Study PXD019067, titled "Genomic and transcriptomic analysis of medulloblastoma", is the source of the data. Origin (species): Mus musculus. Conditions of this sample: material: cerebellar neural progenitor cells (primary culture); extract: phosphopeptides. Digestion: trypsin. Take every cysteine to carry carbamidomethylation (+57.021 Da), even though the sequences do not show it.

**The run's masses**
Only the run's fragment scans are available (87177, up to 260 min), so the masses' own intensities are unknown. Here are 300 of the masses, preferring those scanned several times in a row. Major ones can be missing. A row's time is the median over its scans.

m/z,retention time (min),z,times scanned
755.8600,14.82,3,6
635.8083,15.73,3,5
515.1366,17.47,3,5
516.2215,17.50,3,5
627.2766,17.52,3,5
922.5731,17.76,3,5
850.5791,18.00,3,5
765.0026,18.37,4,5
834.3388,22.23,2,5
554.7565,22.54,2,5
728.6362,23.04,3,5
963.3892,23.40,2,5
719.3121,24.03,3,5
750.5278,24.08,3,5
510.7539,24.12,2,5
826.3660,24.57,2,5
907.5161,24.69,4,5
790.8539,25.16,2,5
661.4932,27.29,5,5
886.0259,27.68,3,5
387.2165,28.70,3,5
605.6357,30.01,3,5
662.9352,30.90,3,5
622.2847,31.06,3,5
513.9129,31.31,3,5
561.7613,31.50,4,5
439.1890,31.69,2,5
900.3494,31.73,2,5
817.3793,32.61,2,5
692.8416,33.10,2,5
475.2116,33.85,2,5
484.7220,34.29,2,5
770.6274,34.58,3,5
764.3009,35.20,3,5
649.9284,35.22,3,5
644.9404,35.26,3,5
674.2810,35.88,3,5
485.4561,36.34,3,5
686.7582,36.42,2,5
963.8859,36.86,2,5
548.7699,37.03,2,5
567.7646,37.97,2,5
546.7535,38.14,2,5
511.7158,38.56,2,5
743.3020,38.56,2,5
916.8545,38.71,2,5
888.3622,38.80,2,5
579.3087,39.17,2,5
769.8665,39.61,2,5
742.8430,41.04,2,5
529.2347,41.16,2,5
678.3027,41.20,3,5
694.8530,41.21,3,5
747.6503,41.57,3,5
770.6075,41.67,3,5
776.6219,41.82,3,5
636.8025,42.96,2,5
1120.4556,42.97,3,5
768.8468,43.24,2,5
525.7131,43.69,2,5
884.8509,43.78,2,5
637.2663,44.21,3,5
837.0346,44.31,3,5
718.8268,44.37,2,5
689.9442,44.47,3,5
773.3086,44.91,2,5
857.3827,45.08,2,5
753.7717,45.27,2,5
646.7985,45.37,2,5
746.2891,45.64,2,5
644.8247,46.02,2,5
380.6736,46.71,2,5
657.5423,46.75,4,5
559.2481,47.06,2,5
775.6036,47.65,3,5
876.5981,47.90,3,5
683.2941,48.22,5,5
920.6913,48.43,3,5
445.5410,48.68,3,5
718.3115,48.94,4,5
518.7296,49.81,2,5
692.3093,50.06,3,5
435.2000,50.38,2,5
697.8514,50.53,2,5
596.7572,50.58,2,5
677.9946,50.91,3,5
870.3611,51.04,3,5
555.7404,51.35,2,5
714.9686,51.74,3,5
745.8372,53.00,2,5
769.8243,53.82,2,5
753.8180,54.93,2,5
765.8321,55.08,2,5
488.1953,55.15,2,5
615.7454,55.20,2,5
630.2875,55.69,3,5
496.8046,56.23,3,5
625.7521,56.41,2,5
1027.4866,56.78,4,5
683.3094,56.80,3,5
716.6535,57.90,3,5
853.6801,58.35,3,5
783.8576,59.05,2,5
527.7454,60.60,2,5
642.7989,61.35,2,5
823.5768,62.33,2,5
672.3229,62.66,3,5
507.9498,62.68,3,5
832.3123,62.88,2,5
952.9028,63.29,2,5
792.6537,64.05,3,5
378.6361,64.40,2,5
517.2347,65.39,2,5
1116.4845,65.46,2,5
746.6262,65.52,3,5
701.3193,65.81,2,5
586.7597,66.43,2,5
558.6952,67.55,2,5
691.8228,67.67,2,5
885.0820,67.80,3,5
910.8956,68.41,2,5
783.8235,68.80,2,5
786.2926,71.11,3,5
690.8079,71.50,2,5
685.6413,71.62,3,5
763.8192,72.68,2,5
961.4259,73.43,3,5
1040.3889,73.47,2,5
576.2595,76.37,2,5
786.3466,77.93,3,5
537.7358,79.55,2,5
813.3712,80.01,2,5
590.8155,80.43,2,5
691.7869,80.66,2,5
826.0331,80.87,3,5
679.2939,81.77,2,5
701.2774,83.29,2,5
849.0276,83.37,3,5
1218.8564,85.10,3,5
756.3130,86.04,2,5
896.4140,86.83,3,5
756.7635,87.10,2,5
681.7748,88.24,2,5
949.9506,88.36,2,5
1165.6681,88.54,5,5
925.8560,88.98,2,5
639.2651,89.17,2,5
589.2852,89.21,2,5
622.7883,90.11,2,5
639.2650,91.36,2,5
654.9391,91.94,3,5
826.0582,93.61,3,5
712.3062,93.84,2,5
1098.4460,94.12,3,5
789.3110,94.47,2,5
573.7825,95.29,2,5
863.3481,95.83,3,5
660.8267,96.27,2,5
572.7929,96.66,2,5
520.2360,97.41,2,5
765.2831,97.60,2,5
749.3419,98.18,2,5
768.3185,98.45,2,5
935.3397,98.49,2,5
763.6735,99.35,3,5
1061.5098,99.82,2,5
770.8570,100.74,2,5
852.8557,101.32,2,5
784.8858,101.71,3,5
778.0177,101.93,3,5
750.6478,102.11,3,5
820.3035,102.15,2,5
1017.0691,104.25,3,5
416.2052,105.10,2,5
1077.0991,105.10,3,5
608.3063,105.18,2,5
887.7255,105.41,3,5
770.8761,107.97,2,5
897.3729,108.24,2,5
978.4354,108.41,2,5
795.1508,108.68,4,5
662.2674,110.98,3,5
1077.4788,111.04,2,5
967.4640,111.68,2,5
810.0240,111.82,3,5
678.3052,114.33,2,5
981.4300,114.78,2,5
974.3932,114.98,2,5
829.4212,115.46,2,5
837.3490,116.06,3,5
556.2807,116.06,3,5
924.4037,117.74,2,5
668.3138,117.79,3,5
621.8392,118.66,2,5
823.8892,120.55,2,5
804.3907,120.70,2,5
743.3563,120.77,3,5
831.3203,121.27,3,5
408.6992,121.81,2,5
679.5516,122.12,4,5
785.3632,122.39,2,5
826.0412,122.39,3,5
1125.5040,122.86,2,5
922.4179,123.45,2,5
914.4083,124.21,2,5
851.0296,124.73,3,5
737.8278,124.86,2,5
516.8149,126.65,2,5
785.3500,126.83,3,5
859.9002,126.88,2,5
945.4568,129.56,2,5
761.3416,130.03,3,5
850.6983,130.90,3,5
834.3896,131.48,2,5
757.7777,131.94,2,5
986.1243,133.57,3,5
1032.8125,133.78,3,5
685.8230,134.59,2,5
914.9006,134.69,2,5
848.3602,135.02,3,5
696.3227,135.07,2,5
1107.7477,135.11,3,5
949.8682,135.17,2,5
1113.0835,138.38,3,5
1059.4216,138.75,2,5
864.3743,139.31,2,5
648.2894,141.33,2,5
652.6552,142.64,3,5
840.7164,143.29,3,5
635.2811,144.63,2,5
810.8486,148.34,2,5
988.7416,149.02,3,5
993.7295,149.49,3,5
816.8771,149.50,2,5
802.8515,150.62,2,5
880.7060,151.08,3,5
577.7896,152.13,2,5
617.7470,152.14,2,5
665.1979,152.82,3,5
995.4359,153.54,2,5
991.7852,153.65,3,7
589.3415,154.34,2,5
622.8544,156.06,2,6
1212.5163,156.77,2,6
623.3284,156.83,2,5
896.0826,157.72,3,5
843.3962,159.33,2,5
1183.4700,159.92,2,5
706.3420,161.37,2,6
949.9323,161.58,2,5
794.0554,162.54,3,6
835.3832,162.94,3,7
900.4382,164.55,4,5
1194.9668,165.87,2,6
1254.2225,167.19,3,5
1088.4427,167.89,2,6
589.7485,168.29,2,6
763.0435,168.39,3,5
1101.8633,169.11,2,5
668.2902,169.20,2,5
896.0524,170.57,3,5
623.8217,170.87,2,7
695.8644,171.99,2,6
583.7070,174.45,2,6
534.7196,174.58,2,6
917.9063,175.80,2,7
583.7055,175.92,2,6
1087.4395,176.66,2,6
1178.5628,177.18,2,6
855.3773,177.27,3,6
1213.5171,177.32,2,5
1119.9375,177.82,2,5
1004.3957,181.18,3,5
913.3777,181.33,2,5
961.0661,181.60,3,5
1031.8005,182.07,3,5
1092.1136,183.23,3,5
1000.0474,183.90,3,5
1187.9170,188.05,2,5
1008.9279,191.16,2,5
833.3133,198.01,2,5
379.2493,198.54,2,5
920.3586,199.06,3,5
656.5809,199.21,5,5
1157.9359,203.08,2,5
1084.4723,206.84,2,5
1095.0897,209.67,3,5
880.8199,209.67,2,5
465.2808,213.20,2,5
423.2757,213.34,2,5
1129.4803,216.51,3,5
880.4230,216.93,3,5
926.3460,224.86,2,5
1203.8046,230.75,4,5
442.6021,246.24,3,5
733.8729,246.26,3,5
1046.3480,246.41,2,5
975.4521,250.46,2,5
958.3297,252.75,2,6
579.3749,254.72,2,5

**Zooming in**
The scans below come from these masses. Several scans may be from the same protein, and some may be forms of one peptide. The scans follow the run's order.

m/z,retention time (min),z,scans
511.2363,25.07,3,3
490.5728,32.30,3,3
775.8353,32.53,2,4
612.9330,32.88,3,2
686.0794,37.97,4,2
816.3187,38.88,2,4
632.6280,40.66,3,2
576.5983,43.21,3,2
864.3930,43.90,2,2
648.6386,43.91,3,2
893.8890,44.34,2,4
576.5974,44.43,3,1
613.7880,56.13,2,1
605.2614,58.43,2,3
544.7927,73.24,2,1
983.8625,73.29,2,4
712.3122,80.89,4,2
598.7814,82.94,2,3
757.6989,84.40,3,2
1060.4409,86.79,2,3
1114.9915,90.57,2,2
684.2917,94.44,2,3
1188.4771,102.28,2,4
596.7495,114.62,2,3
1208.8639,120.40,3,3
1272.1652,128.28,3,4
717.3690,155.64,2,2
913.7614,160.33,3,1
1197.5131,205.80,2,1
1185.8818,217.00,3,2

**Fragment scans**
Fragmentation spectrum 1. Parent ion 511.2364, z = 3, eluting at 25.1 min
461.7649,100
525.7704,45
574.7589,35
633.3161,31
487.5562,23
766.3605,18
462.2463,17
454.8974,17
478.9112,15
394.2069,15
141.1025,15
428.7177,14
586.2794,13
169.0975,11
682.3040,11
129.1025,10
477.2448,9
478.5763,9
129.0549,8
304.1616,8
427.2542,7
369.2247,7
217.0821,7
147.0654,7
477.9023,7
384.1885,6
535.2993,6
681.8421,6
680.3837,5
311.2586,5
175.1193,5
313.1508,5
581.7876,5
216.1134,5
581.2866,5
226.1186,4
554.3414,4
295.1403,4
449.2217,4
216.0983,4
Interpretation: APSQPPS[+79.9663]PTREER
Reliability: confident
Matched peaks:
y1 175.1193
y2 304.1616
y6 2+ 394.2069
y9 2+ 574.7589
y11 2+ 682.3040
y12 3+ 487.5562
b2 169.0975
b4 384.1885
y7-H3PO4 2+ 428.7177
y8-H3PO4 2+ 477.2448
y9-H3PO4 2+ 525.7704
y11-H3PO4 2+ 633.3161
y12-H3PO4 2+ 681.8421
a2 141.1025
precursor-H3PO4 3+ 478.5763
int. SQ 216.0983
int. QP 226.1186
int. PSQ-H2O 295.1403
int. PSQ 313.1508

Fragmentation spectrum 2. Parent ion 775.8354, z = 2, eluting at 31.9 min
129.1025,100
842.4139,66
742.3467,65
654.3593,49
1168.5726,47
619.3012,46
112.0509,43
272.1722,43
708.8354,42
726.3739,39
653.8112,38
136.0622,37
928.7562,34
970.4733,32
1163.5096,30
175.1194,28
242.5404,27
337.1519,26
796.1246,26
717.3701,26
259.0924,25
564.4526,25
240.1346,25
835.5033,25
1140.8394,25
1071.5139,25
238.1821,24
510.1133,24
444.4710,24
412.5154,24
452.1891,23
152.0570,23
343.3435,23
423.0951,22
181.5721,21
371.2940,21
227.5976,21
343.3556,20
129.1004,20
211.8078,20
Interpretation: AGSS[+79.9663]PTQGAQNEAPR
Reliability: fairly confident
Matched peaks:
y1 175.1194
y2 272.1722
y8 842.4139
y9 970.4733
y10 1071.5139
y11 1168.5726
y12-H3PO4 2+ 619.3012

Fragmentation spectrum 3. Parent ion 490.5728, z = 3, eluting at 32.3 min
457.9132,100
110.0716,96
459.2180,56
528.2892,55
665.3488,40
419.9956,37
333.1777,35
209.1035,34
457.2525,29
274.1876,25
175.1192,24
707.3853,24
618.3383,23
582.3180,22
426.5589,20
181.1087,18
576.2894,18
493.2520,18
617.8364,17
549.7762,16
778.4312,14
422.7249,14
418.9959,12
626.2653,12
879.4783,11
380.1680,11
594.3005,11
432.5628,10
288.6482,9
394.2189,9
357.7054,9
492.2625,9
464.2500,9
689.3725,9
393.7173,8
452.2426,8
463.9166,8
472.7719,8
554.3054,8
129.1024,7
Interpretation: HAGNLTLHANS[+79.9663]VR
Reliability: confident
Matched peaks:
y1 175.1192
y2 274.1876
y5 626.2653
b2 209.1035
b4 380.1680
b5 493.2520
b6 594.3005
b7 707.3853
b8 2+ 422.7249
y4-H3PO4 457.2525
y5-H3PO4 528.2892
y6-H3PO4 665.3488
y6-H3PO4 2+ 333.1777
y7-H3PO4 778.4312
y8-H3PO4 879.4783
y11-H3PO4 2+ 582.3180
y12-H3PO4 2+ 617.8364
b6-H2O 576.2894
b6-H2O 2+ 288.6482
b7-H2O 689.3725
b11-H3PO4 2+ 549.7762
a2 181.1087
precursor-H3PO4 3+ 457.9132
H immonium 110.0716
y12-H3PO4 2+ 13C 618.3383

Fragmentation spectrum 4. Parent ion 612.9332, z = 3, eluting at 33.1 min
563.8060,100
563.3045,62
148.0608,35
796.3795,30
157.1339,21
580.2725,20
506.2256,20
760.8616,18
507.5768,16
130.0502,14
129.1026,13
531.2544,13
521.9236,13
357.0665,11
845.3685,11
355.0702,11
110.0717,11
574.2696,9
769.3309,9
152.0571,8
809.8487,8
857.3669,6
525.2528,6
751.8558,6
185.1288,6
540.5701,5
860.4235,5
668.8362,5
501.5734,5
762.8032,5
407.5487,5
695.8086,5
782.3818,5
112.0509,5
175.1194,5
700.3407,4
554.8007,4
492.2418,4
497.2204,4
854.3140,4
Interpretation: ALQHSYLHKEES[+79.9663]DAE
Reliability: fairly confident
Matched peaks:
y1 148.0608
y12 2+ 762.8032
b2 185.1288
b6 700.3407
b11 2+ 668.8362
b13 2+ 809.8487
b14 2+ 845.3685
y1-H2O 130.0502
b13-H3PO4 2+ 760.8616
b14-H3PO4 2+ 796.3795
a2 157.1339
precursor-H3PO4 3+ 580.2725
H immonium 110.0717

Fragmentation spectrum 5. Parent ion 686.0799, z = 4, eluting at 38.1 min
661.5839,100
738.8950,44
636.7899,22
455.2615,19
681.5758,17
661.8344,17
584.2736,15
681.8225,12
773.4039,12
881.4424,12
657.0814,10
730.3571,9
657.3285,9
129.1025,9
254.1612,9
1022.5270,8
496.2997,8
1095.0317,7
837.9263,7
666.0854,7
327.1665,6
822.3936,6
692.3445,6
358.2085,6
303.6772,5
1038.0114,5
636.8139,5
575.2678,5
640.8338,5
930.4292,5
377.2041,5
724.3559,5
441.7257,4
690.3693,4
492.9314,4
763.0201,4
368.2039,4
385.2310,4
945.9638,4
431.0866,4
Interpretation: RPNKQEESES[+79.9663]PVDRPLTENPPNK
Reliability: confident
Matched peaks:
y3 358.2085
y4 455.2615
y11 2+ 640.8338
y12 2+ 690.3693
y13 2+ 738.8950
y13 3+ 492.9314
y14 2+ 822.3936
y16 2+ 930.4292
b2 254.1612
b3 368.2039
b4 496.2997
b6 2+ 377.2041
b7 2+ 441.7257
b19 3+ 763.0201
y1-H2O 129.1025
y14-H3PO4 2+ 773.4039
y15-H3PO4 2+ 837.9263
y16-H3PO4 2+ 881.4424
y17-H3PO4 2+ 945.9638
b5-H2O 2+ 303.6772
b10-H3PO4 2+ 584.2736
b18-H3PO4 2+ 1038.0114
b19-H3PO4 2+ 1095.0317
precursor-H3PO4 4+ 661.5839
precursor-H2O 4+ 681.5758
precursor-NH3 4+ 681.8225
precursor-H3PO4 4+ 13C 661.8344

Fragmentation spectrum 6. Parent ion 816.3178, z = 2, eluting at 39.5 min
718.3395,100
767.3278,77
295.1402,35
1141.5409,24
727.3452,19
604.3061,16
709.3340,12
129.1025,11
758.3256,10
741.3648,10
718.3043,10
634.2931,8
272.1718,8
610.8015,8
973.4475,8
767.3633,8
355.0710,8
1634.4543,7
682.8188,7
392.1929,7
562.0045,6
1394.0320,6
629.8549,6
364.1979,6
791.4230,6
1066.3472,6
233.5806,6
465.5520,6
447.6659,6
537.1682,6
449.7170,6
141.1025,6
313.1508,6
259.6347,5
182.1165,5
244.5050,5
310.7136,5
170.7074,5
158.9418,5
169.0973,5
Interpretation: unidentified

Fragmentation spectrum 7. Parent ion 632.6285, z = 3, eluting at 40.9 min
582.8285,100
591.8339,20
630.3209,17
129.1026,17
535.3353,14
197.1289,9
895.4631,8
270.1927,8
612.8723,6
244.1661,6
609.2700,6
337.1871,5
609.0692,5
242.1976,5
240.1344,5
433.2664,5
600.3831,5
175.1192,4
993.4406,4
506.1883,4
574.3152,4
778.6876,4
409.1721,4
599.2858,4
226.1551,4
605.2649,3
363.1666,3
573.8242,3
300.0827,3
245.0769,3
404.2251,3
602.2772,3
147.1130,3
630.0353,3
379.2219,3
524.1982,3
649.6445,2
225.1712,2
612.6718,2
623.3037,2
Interpretation: no confident match

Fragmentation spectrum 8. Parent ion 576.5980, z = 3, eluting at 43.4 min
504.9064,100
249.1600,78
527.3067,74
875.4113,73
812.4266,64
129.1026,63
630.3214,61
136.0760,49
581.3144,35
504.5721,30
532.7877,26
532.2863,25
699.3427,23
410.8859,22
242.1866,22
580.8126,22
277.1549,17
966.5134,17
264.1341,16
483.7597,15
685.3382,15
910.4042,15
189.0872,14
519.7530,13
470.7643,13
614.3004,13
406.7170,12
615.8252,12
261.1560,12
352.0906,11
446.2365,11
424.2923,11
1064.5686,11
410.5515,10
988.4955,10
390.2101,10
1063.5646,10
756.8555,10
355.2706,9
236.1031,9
Interpretation: S[+79.9663]EPSSPPPAIASHSQR
Reliability: tentative
Competing matches: SEPS[+79.9663]SPPPAIASHSQR (doubtful); SEPSS[+79.9663]PPPAIASHSQR (doubtful)
The doubt is over which residue is modified.
Matched peaks for the first candidate:
y3 390.2101
y5 614.3004
y6 685.3382
y9 966.5134
y9 2+ 483.7597
y10 1063.5646
y10 2+ 532.2863
y11 2+ 580.8126
y10 2+ 13C 532.7877
y10 13C 1064.5686

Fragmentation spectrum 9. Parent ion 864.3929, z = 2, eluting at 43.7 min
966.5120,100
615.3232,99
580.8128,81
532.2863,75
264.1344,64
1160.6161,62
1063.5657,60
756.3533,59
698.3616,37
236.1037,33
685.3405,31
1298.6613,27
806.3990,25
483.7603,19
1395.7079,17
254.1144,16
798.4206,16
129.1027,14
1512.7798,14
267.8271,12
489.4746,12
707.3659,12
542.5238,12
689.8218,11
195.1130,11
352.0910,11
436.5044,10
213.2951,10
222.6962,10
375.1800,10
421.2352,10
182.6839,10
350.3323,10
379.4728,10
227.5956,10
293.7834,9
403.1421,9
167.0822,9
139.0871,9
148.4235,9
Interpretation: SEPSS[+79.9663]PPPAIASHSQR
Reliability: fairly confident
Matched peaks:
y6 685.3405
y7 798.4206
y9 966.5120
y9 2+ 483.7603
y10 1063.5657
y10 2+ 532.2863
y11 1160.6161
y11 2+ 580.8128
y14 2+ 756.3533
y12-H3PO4 2+ 615.3232
y14-H3PO4 2+ 707.3659
int. PP 195.1130
int. PSS[+79.9663] 352.0910

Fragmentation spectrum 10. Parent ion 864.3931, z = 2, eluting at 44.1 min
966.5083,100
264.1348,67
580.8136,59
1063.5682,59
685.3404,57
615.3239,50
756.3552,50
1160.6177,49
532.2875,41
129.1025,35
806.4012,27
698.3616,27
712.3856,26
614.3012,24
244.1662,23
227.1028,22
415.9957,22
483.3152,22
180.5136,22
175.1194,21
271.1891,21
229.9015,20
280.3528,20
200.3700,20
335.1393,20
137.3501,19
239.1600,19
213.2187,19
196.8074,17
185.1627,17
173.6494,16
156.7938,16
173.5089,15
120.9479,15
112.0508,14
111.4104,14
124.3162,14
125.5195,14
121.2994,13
Same precursor as scan 9 and at about the same time. Recurring here: that scan's y6, y9, y10, y10 2+, y11, y11 2+ and y14 2+.
Interpretation: SEPSS[+79.9663]PPPAIASHSQR
Reliability: fairly confident
Matched peaks:
y1 175.1194
y5 614.3012
y6 685.3404
y9 966.5083
y10 1063.5682
y10 2+ 532.2875
y11 1160.6177
y11 2+ 580.8136
y14 2+ 756.3552
y12-H3PO4 2+ 615.3239
int. EP 227.1028

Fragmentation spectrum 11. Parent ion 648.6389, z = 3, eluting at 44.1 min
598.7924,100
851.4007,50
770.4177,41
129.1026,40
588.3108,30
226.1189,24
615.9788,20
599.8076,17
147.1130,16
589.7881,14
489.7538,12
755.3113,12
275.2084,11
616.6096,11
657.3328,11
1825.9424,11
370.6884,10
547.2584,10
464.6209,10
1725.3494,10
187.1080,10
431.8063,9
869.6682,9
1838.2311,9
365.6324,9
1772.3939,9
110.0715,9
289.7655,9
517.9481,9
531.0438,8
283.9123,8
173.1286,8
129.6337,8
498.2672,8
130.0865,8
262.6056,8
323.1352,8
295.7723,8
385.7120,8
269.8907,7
Interpretation: LEQHSQQPQLS[+79.9663]PATSGR
Reliability: fairly confident
Matched peaks:
y6 588.3108
y7 755.3113
y10 2+ 547.2584
b7 851.4007
y7-H3PO4 657.3328
y8-H3PO4 770.4177
y8-H3PO4 2+ 385.7120
y10-H3PO4 2+ 498.2672
precursor-H3PO4 3+ 615.9788
H immonium 110.0715

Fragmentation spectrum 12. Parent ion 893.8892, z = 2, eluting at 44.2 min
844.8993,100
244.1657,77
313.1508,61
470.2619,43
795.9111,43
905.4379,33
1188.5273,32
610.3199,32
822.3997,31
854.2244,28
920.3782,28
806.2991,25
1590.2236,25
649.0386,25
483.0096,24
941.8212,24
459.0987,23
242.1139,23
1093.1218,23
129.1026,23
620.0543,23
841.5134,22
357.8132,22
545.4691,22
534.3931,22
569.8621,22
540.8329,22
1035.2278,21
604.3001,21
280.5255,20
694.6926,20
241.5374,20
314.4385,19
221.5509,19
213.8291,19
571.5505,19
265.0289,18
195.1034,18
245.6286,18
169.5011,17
Interpretation: TASAVAGKT[+79.9663]PDAS[+79.9663]PEPK
Reliability: fairly confident
Matched peaks:
y2 244.1657
y4 470.2619
y8 920.3782
y1-H2O 129.1026
y6-H3PO4 610.3199
y7-NH3 806.2991
y8-H3PO4 822.3997
y11-H3PO4 1188.5273
b3-H2O 242.1139
b4-H2O 313.1508
precursor-H3PO4 2+ 844.8993

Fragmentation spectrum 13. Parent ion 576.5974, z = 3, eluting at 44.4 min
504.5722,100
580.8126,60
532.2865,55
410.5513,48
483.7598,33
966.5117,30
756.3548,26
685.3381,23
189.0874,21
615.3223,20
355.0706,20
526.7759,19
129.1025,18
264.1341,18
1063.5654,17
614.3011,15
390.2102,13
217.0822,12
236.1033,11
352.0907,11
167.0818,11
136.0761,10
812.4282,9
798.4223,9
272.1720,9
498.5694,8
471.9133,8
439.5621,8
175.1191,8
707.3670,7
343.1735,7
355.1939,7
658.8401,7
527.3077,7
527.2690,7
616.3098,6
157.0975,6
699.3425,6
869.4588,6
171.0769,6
Same neutral mass as scan 9, at another charge. Shared peaks include scan 9's y6, y7, y9, y9 2+, y10, y10 2+, y11 2+ and y14 2+.
Interpretation: SEPSS[+79.9663]PPPAIASHSQR
Reliability: fairly confident
Matched peaks:
y1 175.1191
y3 390.2102
y4 527.2690
y5 614.3011
y6 685.3381
y6 2+ 343.1735
y7 798.4223
y8 869.4588
y9 966.5117
y9 2+ 483.7598
y10 1063.5654
y10 2+ 532.2865
y11 2+ 580.8126
y14 2+ 756.3548
y14 3+ 504.5722
b2 217.0822
y12-H3PO4 2+ 615.3223
y13-H3PO4 2+ 658.8401
y14-H3PO4 2+ 707.3670
a2 189.0874
int. PSS[+79.9663] 352.0907

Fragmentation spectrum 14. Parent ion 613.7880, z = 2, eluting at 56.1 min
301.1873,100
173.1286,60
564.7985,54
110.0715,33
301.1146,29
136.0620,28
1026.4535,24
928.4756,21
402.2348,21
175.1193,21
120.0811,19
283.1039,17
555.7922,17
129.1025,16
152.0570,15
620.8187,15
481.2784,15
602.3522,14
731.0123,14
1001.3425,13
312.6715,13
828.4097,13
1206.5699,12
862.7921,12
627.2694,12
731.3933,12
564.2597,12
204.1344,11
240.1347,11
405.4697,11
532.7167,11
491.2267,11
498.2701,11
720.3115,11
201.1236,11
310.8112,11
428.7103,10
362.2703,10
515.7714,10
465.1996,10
Interpretation: TVS[+79.9663]QESLTPGK
Reliability: confident
Matched peaks:
y2 204.1344
y3 301.1873
y4 402.2348
y6 602.3522
y7 731.3933
y9 1026.4535
b2 201.1236
y1-H2O 129.1025
y9-H3PO4 928.4756
b8-H3PO4 828.4097
a2 173.1286
precursor-H3PO4 2+ 564.7985

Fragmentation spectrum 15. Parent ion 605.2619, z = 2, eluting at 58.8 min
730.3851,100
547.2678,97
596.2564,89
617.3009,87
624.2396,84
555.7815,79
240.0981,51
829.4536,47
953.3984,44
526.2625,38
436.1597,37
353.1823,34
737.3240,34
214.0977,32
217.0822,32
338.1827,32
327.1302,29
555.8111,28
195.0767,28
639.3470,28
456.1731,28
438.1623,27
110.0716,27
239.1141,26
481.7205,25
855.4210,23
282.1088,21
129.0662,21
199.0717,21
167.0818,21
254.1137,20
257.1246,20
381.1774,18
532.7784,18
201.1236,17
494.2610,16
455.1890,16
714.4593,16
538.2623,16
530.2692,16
Interpretation: QQSEISTHS[+79.9663]I
Reliability: fairly confident
Matched peaks:
y3 436.1597
y5 624.2396
y6 737.3240
y8 953.3984
b2 257.1246
y2-H3PO4 201.1236
y3-H3PO4 338.1827
y5-H3PO4 526.2625
y6-H3PO4 639.3470
y8-H3PO4 855.4210
b2-H2O 239.1141
b2-NH3 240.0981
b3-NH3 327.1302
b4-H2O 455.1890
b4-NH3 456.1731
precursor-H2O 2+ 596.2564
int. SE-H2O 199.0717
int. SE 217.0822
H immonium 110.0716

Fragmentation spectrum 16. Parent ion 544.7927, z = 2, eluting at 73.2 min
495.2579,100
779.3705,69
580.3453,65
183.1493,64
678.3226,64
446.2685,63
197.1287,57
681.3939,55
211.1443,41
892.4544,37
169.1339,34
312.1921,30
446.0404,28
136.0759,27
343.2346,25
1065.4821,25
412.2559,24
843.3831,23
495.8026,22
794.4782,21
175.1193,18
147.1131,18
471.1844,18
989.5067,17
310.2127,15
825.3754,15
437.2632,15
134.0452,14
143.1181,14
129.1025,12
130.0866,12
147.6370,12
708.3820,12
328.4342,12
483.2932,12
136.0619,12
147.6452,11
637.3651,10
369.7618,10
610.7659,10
Interpretation: VPITPAS[+79.9663]PVK
Reliability: confident
Matched peaks:
y1 147.1131
y3 343.2346
y6 678.3226
y7 779.3705
y8 892.4544
y9 989.5067
y9 2+ 495.2579
b2 197.1287
b3 310.2127
y1-H2O 129.1025
y1-NH3 130.0866
y4-H3PO4 412.2559
y5-H3PO4 483.2932
y6-H3PO4 580.3453
y7-H3PO4 681.3939
y8-H3PO4 794.4782
y9-H3PO4 2+ 446.2685
a2 169.1339
precursor-H3PO4 2+ 495.8026
int. PI-CO 183.1493
int. PI 211.1443
int. PIT 312.1921

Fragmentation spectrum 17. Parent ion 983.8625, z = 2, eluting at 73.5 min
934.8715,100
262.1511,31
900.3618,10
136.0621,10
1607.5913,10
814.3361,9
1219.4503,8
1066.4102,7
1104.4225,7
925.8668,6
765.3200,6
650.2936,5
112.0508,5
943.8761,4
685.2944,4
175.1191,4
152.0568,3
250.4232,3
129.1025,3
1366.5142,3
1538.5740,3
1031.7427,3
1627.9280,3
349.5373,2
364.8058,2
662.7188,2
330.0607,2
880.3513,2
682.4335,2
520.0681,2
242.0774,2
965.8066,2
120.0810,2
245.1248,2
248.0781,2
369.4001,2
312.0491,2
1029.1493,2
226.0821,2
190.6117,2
Interpretation: S[+79.9663]GDEEFRGEDDLCDSR
Reliability: confident
Matched peaks:
y1 175.1191
y2 262.1511
y5 650.2936
y6 765.3200
y7 880.3513
y9 1066.4102
y11 2+ 685.2944
y13 2+ 814.3361
y15 2+ 900.3618
y2-NH3 245.1248
b3-H3PO4 242.0774
b10-H3PO4 1104.4225
b11-H3PO4 1219.4503
b14-H3PO4 1607.5913
precursor-H3PO4 2+ 934.8715
F immonium 120.0810

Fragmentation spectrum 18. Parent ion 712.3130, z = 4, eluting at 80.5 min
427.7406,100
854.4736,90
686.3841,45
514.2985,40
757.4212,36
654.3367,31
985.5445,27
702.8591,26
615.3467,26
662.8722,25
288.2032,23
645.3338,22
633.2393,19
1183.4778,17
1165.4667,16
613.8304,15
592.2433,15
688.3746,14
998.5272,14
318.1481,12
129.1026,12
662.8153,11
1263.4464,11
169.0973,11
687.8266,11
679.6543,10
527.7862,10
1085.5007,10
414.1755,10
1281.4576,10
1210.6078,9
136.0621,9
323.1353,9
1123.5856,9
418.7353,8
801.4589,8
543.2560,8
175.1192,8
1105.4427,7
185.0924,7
Interpretation: no peptide assigned

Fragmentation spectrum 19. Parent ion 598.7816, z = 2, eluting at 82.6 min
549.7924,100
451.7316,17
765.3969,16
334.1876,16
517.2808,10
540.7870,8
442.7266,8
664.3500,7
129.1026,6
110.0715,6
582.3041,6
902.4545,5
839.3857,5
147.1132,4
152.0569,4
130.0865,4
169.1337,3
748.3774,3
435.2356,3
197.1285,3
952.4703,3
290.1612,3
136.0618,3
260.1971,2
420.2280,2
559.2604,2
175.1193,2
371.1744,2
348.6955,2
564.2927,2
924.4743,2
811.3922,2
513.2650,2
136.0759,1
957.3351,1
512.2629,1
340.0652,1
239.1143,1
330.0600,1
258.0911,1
Interpretation: T[+79.9663]IHTFPCLK
Reliability: confident
Matched peaks:
y1 147.1132
y2 260.1971
y3 420.2280
y4 517.2808
y5 664.3500
y6 765.3969
y7 902.4545
y7 2+ 451.7316
y1-H2O 129.1026
y1-NH3 130.0865
y6-NH3 748.3774
y7-H2O 2+ 442.7266
b2-H3PO4 197.1285
b3-H3PO4 334.1876
b4-H3PO4 435.2356
b5-H3PO4 582.3041
b7-H3PO4 839.3857
b8-H3PO4 952.4703
precursor-H3PO4 2+ 549.7924
int. HT 239.1143
int. PC 258.0911
int. PCL 371.1744
H immonium 110.0715

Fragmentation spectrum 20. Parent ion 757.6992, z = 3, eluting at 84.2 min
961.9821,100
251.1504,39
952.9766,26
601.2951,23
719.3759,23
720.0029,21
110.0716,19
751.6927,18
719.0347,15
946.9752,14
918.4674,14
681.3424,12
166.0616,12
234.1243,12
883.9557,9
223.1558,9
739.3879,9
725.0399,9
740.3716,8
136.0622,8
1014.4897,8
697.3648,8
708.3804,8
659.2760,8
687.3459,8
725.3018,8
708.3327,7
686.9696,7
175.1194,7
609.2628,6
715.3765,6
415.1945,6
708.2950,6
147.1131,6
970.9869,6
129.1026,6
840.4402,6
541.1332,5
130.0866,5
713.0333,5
Interpretation: LHSS[+79.9663]SLELGPRPLEQENER
Reliability: leaning
Competing matches: LHSSS[+79.9663]LELGPRPLEQENER (doubtful)
The doubt is over which residue is modified.
Matched peaks for the first candidate:
y1 175.1194
y8 1014.4897
y12 2+ 719.3759
y14 2+ 840.4402
y15 2+ 883.9557
y18 3+ 720.0029
b2 251.1504
y16-H3PO4 2+ 918.4674
y17-H3PO4 2+ 961.9821
a2 223.1558
precursor-H3PO4 3+ 725.0399
precursor-H2O 3+ 751.6927
H immonium 110.0716

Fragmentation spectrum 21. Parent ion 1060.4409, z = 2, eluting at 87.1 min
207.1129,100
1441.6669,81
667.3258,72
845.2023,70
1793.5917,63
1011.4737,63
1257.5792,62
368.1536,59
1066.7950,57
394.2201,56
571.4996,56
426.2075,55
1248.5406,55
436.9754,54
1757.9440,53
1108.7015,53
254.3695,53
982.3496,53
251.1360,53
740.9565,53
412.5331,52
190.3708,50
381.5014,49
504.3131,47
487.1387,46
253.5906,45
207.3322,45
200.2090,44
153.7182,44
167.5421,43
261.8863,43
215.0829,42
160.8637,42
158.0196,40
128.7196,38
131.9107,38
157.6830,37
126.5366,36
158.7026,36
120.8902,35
Interpretation: S[+79.9663]FNYSPSSSTSEVSSTSASK
Reliability: doubtful
Competing matches: SFNYS[+79.9663]PSSSTSEVSSTSASK (doubtful); SFNY[+79.9663]SPSSSTSEVSSTSASK (doubtful)
The doubt is over which residue is modified.
Matched peaks for the first candidate:
y7 667.3258
y13 1257.5792
y15 1441.6669

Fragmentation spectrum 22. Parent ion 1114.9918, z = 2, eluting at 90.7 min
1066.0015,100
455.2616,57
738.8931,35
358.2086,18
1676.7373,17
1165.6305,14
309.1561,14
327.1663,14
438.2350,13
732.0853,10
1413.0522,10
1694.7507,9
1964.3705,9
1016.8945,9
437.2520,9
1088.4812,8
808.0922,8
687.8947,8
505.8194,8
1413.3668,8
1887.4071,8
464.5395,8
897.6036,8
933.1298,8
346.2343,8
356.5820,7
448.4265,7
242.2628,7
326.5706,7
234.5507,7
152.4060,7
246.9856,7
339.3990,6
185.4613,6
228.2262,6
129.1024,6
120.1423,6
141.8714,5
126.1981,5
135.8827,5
Interpretation: [-17.0265]-QEESES[+79.9663]PVDRPLTENPPNK
Reliability: tentative
Competing matches: [-17.0265]-QEES[+79.9663]ESPVDRPLTENPPNK (doubtful)
The doubt is over which residue is modified.
Matched peaks for the first candidate:
y3 358.2086
y4 455.2616
y10 1165.6305
y13 2+ 738.8931
y1-H2O 129.1024
y4-H2O 437.2520
y4-NH3 438.2350
b15-H3PO4 1676.7373
precursor-H3PO4 2+ 1066.0015
int. NPP 309.1561

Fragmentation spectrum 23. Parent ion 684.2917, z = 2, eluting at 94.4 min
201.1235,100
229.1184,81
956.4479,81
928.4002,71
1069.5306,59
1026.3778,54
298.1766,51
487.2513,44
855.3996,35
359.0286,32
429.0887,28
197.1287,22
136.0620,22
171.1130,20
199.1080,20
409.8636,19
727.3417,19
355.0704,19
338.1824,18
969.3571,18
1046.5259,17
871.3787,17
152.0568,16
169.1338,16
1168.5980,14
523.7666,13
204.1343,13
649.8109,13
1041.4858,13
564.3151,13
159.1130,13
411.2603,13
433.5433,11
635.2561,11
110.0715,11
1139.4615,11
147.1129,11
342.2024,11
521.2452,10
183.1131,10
Interpretation: DLLGGEES[+79.9663]PGEGK
Reliability: confident
Matched peaks:
y1 147.1129
y2 204.1343
y5 487.2513
y9 969.3571
y10 1026.3778
y11 1139.4615
b2 229.1184
b3 342.2024
y9-H3PO4 871.3787
y10-H3PO4 928.4002
y11-H3PO4 1041.4858
y11-H3PO4 2+ 521.2452
a2 201.1235
int. LG 171.1130

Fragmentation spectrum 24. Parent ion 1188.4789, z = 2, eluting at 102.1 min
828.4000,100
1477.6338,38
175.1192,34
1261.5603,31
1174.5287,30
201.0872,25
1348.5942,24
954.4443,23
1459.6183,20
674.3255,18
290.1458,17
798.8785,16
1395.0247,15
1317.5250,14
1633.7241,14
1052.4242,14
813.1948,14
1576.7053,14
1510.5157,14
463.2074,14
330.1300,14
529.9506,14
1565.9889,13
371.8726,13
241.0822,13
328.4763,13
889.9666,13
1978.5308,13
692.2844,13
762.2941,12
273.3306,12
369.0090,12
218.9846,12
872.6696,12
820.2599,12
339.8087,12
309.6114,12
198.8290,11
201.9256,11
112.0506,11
Interpretation: AEENNSGVESSGYGS[+79.9663]PGPTWDR
Reliability: confident
Matched peaks:
y1 175.1192
y2 290.1458
y5 674.3255
y7 828.4000
y9 1052.4242
b2 201.0872
b3 330.1300
y9-H3PO4 954.4443
y11-H3PO4 1174.5287
y12-H3PO4 1261.5603
y13-H3PO4 1348.5942
y14-H3PO4 1477.6338
y15-H3PO4 1576.7053
y16-H3PO4 1633.7241

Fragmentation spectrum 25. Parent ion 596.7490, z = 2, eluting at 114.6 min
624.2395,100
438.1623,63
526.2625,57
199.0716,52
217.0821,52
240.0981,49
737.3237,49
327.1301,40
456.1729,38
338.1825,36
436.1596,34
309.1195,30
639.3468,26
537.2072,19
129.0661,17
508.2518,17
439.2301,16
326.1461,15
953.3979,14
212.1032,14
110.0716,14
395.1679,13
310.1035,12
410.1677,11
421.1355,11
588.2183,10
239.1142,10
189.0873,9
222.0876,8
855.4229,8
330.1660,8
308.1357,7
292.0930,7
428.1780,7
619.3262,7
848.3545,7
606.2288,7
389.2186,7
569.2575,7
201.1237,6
Compared with scan 15, the neutral mass is about 17.03 Da lighter. Recurring here: scan 15's y3, y5, y6 and y8. Shifted by that mass: scan 15's b2 to 240.0981.
Interpretation: [-17.0265]-QQSEISTHS[+79.9663]I
Reliability: confident
Matched peaks:
y3 436.1596
y4 537.2072
y5 624.2395
y6 737.3237
y8 953.3979
b2 240.0981
b3 327.1301
b4 456.1729
b5 569.2575
y2-H3PO4 201.1237
y3-H3PO4 338.1825
y4-H3PO4 439.2301
y5-H3PO4 526.2625
y5-H2O 606.2288
y6-H3PO4 639.3468
y7-H2O 848.3545
y8-H3PO4 855.4229
b2-H2O 222.0876
b3-H2O 309.1195
b3-NH3 310.1035
b4-H2O 438.1623
a2 212.1032
a4 428.1780
int. ST 189.0873
int. SE-H2O 199.0716
int. SE 217.0821
int. TH 239.1142
int. STH-H2O 308.1357
int. STH 326.1461
int. SEI 330.1660
H immonium 110.0716

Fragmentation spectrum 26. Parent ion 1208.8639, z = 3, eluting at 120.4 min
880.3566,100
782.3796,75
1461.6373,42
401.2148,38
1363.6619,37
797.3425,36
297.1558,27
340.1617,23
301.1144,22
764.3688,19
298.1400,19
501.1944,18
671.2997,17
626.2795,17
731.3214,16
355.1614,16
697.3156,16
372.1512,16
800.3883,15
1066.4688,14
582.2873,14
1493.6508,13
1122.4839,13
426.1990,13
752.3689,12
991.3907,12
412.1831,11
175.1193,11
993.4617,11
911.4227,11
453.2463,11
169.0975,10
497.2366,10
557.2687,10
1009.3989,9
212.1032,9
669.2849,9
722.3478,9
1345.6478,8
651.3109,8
Interpretation: DGQAEPAQPEQAAEAPAESSAQPNQLEPGASS[+79.9663]PER
Reliability: leaning
Competing matches: DGQAEPAQPEQAAEAPAESSAQPNQLEPGAS[+79.9663]SPER (doubtful)
The doubt is over which residue is modified.
Matched peaks for the first candidate:
y1 175.1193
y3 401.2148
y8 880.3566
y9 1009.3989
y10 1122.4839
y13 1461.6373
y13 2+ 731.3214
y20 2+ 1066.4688
b3 301.1144
b4 372.1512
b5 501.1944
b7 669.2849
b8 797.3425
b15 1493.6508
y5-H3PO4 557.2687
y8-H3PO4 782.3796
y9-H3PO4 911.4227
y9-H2O 991.3907
y13-H3PO4 1363.6619
int. PA 169.0975
int. PN 212.1032
int. PAQ 297.1558
int. AEP 298.1400
int. QPN 340.1617
int. QPE 355.1614
int. QAEP 426.1990
int. PNQL 453.2463
int. PEQAA 497.2366
int. PNQLE 582.2873
int. PEQAAE 626.2795
int. PAQPEQ 651.3109

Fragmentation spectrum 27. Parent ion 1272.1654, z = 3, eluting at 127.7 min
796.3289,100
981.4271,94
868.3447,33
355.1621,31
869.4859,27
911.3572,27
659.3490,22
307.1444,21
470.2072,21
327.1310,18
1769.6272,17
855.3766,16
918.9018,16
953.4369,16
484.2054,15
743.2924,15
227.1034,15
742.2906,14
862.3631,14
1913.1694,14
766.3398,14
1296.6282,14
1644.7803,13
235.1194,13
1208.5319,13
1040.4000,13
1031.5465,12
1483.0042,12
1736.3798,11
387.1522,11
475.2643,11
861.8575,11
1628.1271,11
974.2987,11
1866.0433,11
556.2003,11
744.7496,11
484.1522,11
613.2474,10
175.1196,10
Interpretation: GSAPHSESDIPEQEEEILGS[+79.9663]DDDEQEDPNDYCK
Reliability: fairly confident
Matched peaks:
y2 307.1444
y3 470.2072
y6 796.3289
y7 911.3572
y8 1040.4000
b9 868.3447
b10 981.4271
b16 2+ 861.8575
a10 953.4369
int. PE 227.1034
int. PH 235.1194
int. DPN 327.1310
int. PEQ 355.1621
int. EQE 387.1522
int. PEQE 484.2054
int. PEQEE 613.2474
int. PEQEEE 742.2906
b16 2+ 13C 862.3631

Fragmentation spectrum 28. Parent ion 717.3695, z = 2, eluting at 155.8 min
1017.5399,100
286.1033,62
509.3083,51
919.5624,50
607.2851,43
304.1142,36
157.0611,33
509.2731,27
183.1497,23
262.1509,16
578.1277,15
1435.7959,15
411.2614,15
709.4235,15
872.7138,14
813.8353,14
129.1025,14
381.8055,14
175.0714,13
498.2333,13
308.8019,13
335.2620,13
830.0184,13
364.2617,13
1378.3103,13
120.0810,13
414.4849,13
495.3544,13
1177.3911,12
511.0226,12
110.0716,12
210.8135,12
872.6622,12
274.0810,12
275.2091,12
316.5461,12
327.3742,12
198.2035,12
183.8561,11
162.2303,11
Interpretation: SSELPLTVPVS[+79.9663]PK
Reliability: fairly confident
Matched peaks:
y5 607.2851
y9 1017.5399
y9 2+ 509.2731
b2 175.0714
b3 304.1142
y1-H2O 129.1025
y5-H3PO4 509.3083
y7-H3PO4 709.4235
y9-H3PO4 919.5624
b2-H2O 157.0611
b3-H2O 286.1033
int. PLTV 411.2614

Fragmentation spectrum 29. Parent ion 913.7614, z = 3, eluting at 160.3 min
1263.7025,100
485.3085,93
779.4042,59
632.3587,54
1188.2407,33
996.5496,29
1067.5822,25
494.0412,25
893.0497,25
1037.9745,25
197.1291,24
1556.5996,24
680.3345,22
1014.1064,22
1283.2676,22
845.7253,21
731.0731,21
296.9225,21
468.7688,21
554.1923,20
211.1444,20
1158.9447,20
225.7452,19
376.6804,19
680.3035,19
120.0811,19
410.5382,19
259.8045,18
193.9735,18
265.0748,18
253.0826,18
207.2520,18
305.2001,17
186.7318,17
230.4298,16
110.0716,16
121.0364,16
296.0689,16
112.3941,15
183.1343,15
Interpretation: DSAS[+79.9663]PSTSSFCLGVPVATSSHVPIQK
Reliability: tentative
Competing matches: DS[+79.9663]ASPSTSSFCLGVPVATSSHVPIQK (doubtful)
The doubt is over which residue is modified.
Matched peaks for the first candidate:
y4 485.3085
y9 996.5496
y10 1067.5822
y12 1263.7025
y12 2+ 632.3587
H immonium 110.0716
F immonium 120.0811

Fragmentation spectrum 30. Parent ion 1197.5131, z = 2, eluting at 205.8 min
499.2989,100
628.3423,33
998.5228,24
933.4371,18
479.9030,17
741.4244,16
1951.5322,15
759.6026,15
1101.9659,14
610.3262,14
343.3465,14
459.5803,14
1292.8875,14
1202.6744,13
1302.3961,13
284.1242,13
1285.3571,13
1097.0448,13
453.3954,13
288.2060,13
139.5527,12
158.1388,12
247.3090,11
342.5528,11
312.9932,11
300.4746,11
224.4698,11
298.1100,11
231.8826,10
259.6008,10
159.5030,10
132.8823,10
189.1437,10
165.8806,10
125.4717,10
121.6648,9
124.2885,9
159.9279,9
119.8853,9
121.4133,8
Interpretation: [+42.0106]-ATSEPAES[+79.9663]DAEWEQLEPVQR
Reliability: fairly confident
Matched peaks:
y4 499.2989
y5 628.3423
y6 741.4244
y8 998.5228
y5-H2O 610.3262
y16-H3PO4 2+ 933.4371
b3-H2O 284.1242

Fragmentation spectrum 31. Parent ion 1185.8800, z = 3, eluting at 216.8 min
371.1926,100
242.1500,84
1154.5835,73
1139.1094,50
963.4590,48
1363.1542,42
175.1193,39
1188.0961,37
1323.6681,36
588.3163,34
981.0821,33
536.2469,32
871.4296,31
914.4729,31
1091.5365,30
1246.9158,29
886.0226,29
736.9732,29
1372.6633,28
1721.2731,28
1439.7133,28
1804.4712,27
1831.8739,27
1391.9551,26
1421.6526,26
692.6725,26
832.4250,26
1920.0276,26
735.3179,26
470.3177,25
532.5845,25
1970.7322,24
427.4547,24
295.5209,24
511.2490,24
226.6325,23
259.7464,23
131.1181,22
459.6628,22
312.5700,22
Interpretation: LQELCAPDSS[+79.9663]PPGVVPVLSAHS[+79.9663]PSVGSEYFIR
Reliability: doubtful
Competing matches: LQELCAPDSS[+79.9663]PPGVVPVLS[+79.9663]AHSPSVGSEYFIR (doubtful); LQELCAPDS[+79.9663]SPPGVVPVLSAHS[+79.9663]PSVGSEYFIR (doubtful)
The doubt is over which residue is modified.
Matched peaks for the first candidate:
y1 175.1193
y7 871.4296
y10 1154.5835
y17 2+ 963.4590
y22 2+ 1188.0961
b2 242.1500
b3 371.1926
y17-H3PO4 2+ 914.4729
y22-H3PO4 2+ 1139.1094

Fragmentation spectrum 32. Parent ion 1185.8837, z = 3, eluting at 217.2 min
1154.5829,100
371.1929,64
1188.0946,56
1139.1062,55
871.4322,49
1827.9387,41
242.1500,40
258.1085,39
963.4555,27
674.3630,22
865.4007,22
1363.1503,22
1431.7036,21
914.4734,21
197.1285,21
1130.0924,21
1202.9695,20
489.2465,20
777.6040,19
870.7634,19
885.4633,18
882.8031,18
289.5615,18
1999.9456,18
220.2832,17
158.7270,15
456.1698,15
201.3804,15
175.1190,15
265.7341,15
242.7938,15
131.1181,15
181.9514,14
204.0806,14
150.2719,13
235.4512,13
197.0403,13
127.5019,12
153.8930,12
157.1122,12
Interpretation: LQELCAPDSS[+79.9663]PPGVVPVLSAHS[+79.9663]PSVGSEYFIR
Reliability: leaning
Competing matches: LQELCAPDS[+79.9663]SPPGVVPVLSAHS[+79.9663]PSVGSEYFIR (doubtful)
The doubt is over which residue is modified.
Matched peaks for the first candidate:
y1 175.1190
y7 871.4322
y10 1154.5829
y15 2+ 865.4007
y17 2+ 963.4555
y22 2+ 1188.0946
b2 242.1500
b3 371.1929
y13-H3PO4 1431.7036
y17-H3PO4 1827.9387
y17-H3PO4 2+ 914.4734
y22-H3PO4 2+ 1139.1062
int. VP 197.1285
int. QE 258.1085

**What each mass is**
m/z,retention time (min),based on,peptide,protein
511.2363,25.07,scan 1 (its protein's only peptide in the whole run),APSQPPS[+79.9663]PTREER,Gemin5 (rests on one peptide)
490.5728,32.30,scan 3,HAGNLTLHANS[+79.9663]VR,Cdr2l
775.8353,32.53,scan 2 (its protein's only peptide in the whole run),AGSS[+79.9663]PTQGAQNEAPR,Tcf20 (rests on one peptide)
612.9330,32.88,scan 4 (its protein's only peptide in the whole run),ALQHSYLHKEES[+79.9663]DAE,Cdk4 (rests on one peptide)
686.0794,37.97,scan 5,RPNKQEESES[+79.9663]PVDRPLTENPPNK,Srpk1
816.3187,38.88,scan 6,no label,-
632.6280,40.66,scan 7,no label,-
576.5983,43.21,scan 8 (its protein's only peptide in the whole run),S[+79.9663]EPSSPPPAIASHSQR (site uncertain),Sox3 (rests on one peptide)
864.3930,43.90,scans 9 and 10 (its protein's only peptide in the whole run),SEPSS[+79.9663]PPPAIASHSQR,Sox3 (rests on one peptide)
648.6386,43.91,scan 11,LEQHSQQPQLS[+79.9663]PATSGR,Tor1aip1
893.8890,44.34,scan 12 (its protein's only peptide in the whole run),TASAVAGKT[+79.9663]PDAS[+79.9663]PEPK,Psmd1 (rests on one peptide)
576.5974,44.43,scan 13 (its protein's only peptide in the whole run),SEPSS[+79.9663]PPPAIASHSQR,Sox3 (rests on one peptide)
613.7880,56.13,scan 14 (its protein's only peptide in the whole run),TVS[+79.9663]QESLTPGK,Nexn (rests on one peptide)
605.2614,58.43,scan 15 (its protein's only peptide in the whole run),QQSEISTHS[+79.9663]I,Rasa3 (rests on one peptide)
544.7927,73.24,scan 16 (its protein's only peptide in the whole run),VPITPAS[+79.9663]PVK,Jade1 (rests on one peptide)
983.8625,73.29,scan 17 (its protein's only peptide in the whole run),S[+79.9663]GDEEFRGEDDLCDSR,Akap8 (rests on one peptide)
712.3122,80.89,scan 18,no label,-
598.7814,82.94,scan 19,T[+79.9663]IHTFPCLK,Cdr2l
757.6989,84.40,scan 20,LHSS[+79.9663]SLELGPRPLEQENER (site uncertain),Cdr2l
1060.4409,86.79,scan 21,S[+79.9663]FNYSPSSSTSEVSSTSASK (only a guess),"Rprd2, if the peptide is right"
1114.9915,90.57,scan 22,[-17.0265]-QEESES[+79.9663]PVDRPLTENPPNK (only a guess),"Srpk1, if the peptide is right"
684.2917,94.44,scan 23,DLLGGEES[+79.9663]PGEGK,Cdr2l
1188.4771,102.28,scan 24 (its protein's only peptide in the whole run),AEENNSGVESSGYGS[+79.9663]PGPTWDR,Dhx9 (rests on one peptide)
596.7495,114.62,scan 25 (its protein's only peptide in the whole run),[-17.0265]-QQSEISTHS[+79.9663]I,Rasa3 (rests on one peptide)
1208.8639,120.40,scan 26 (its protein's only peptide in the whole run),DGQAEPAQPEQAAEAPAESSAQPNQLEPGASS[+79.9663]PER (site uncertain),Zbtb20 (rests on one peptide)
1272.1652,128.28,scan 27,GSAPHSESDIPEQEEEILGS[+79.9663]DDDEQEDPNDYCK,Srpk1
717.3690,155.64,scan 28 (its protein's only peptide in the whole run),SSELPLTVPVS[+79.9663]PK,Tpx2 (rests on one peptide)
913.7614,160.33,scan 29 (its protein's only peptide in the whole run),DSAS[+79.9663]PSTSSFCLGVPVATSSHVPIQK (only a guess),"Cul4b, if the peptide is right (rests on one peptide)"
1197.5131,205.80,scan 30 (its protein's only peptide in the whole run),[+42.0106]-ATSEPAES[+79.9663]DAEWEQLEPVQR,Zfp37 (rests on one peptide)
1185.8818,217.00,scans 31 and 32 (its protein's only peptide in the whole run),LQELCAPDSS[+79.9663]PPGVVPVLSAHS[+79.9663]PSVGSEYFIR (site uncertain),Aatk (rests on one peptide)

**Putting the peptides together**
- Scans 3, 19, 20 and 23: 4 peptides of Cerebellar degeneration-related protein 2-like (Cdr2l, A2A6T1). These scans cover residues 154-162, 176-194, 334-346 and 400-412 of its 465 residues.
- Scans 5 and 27: 2 peptides of SRSF protein kinase 1 (Srpk1, O70551). These scans cover residues 32-64 and 302-324 of its 648 residues. Scan 22 may belong here too.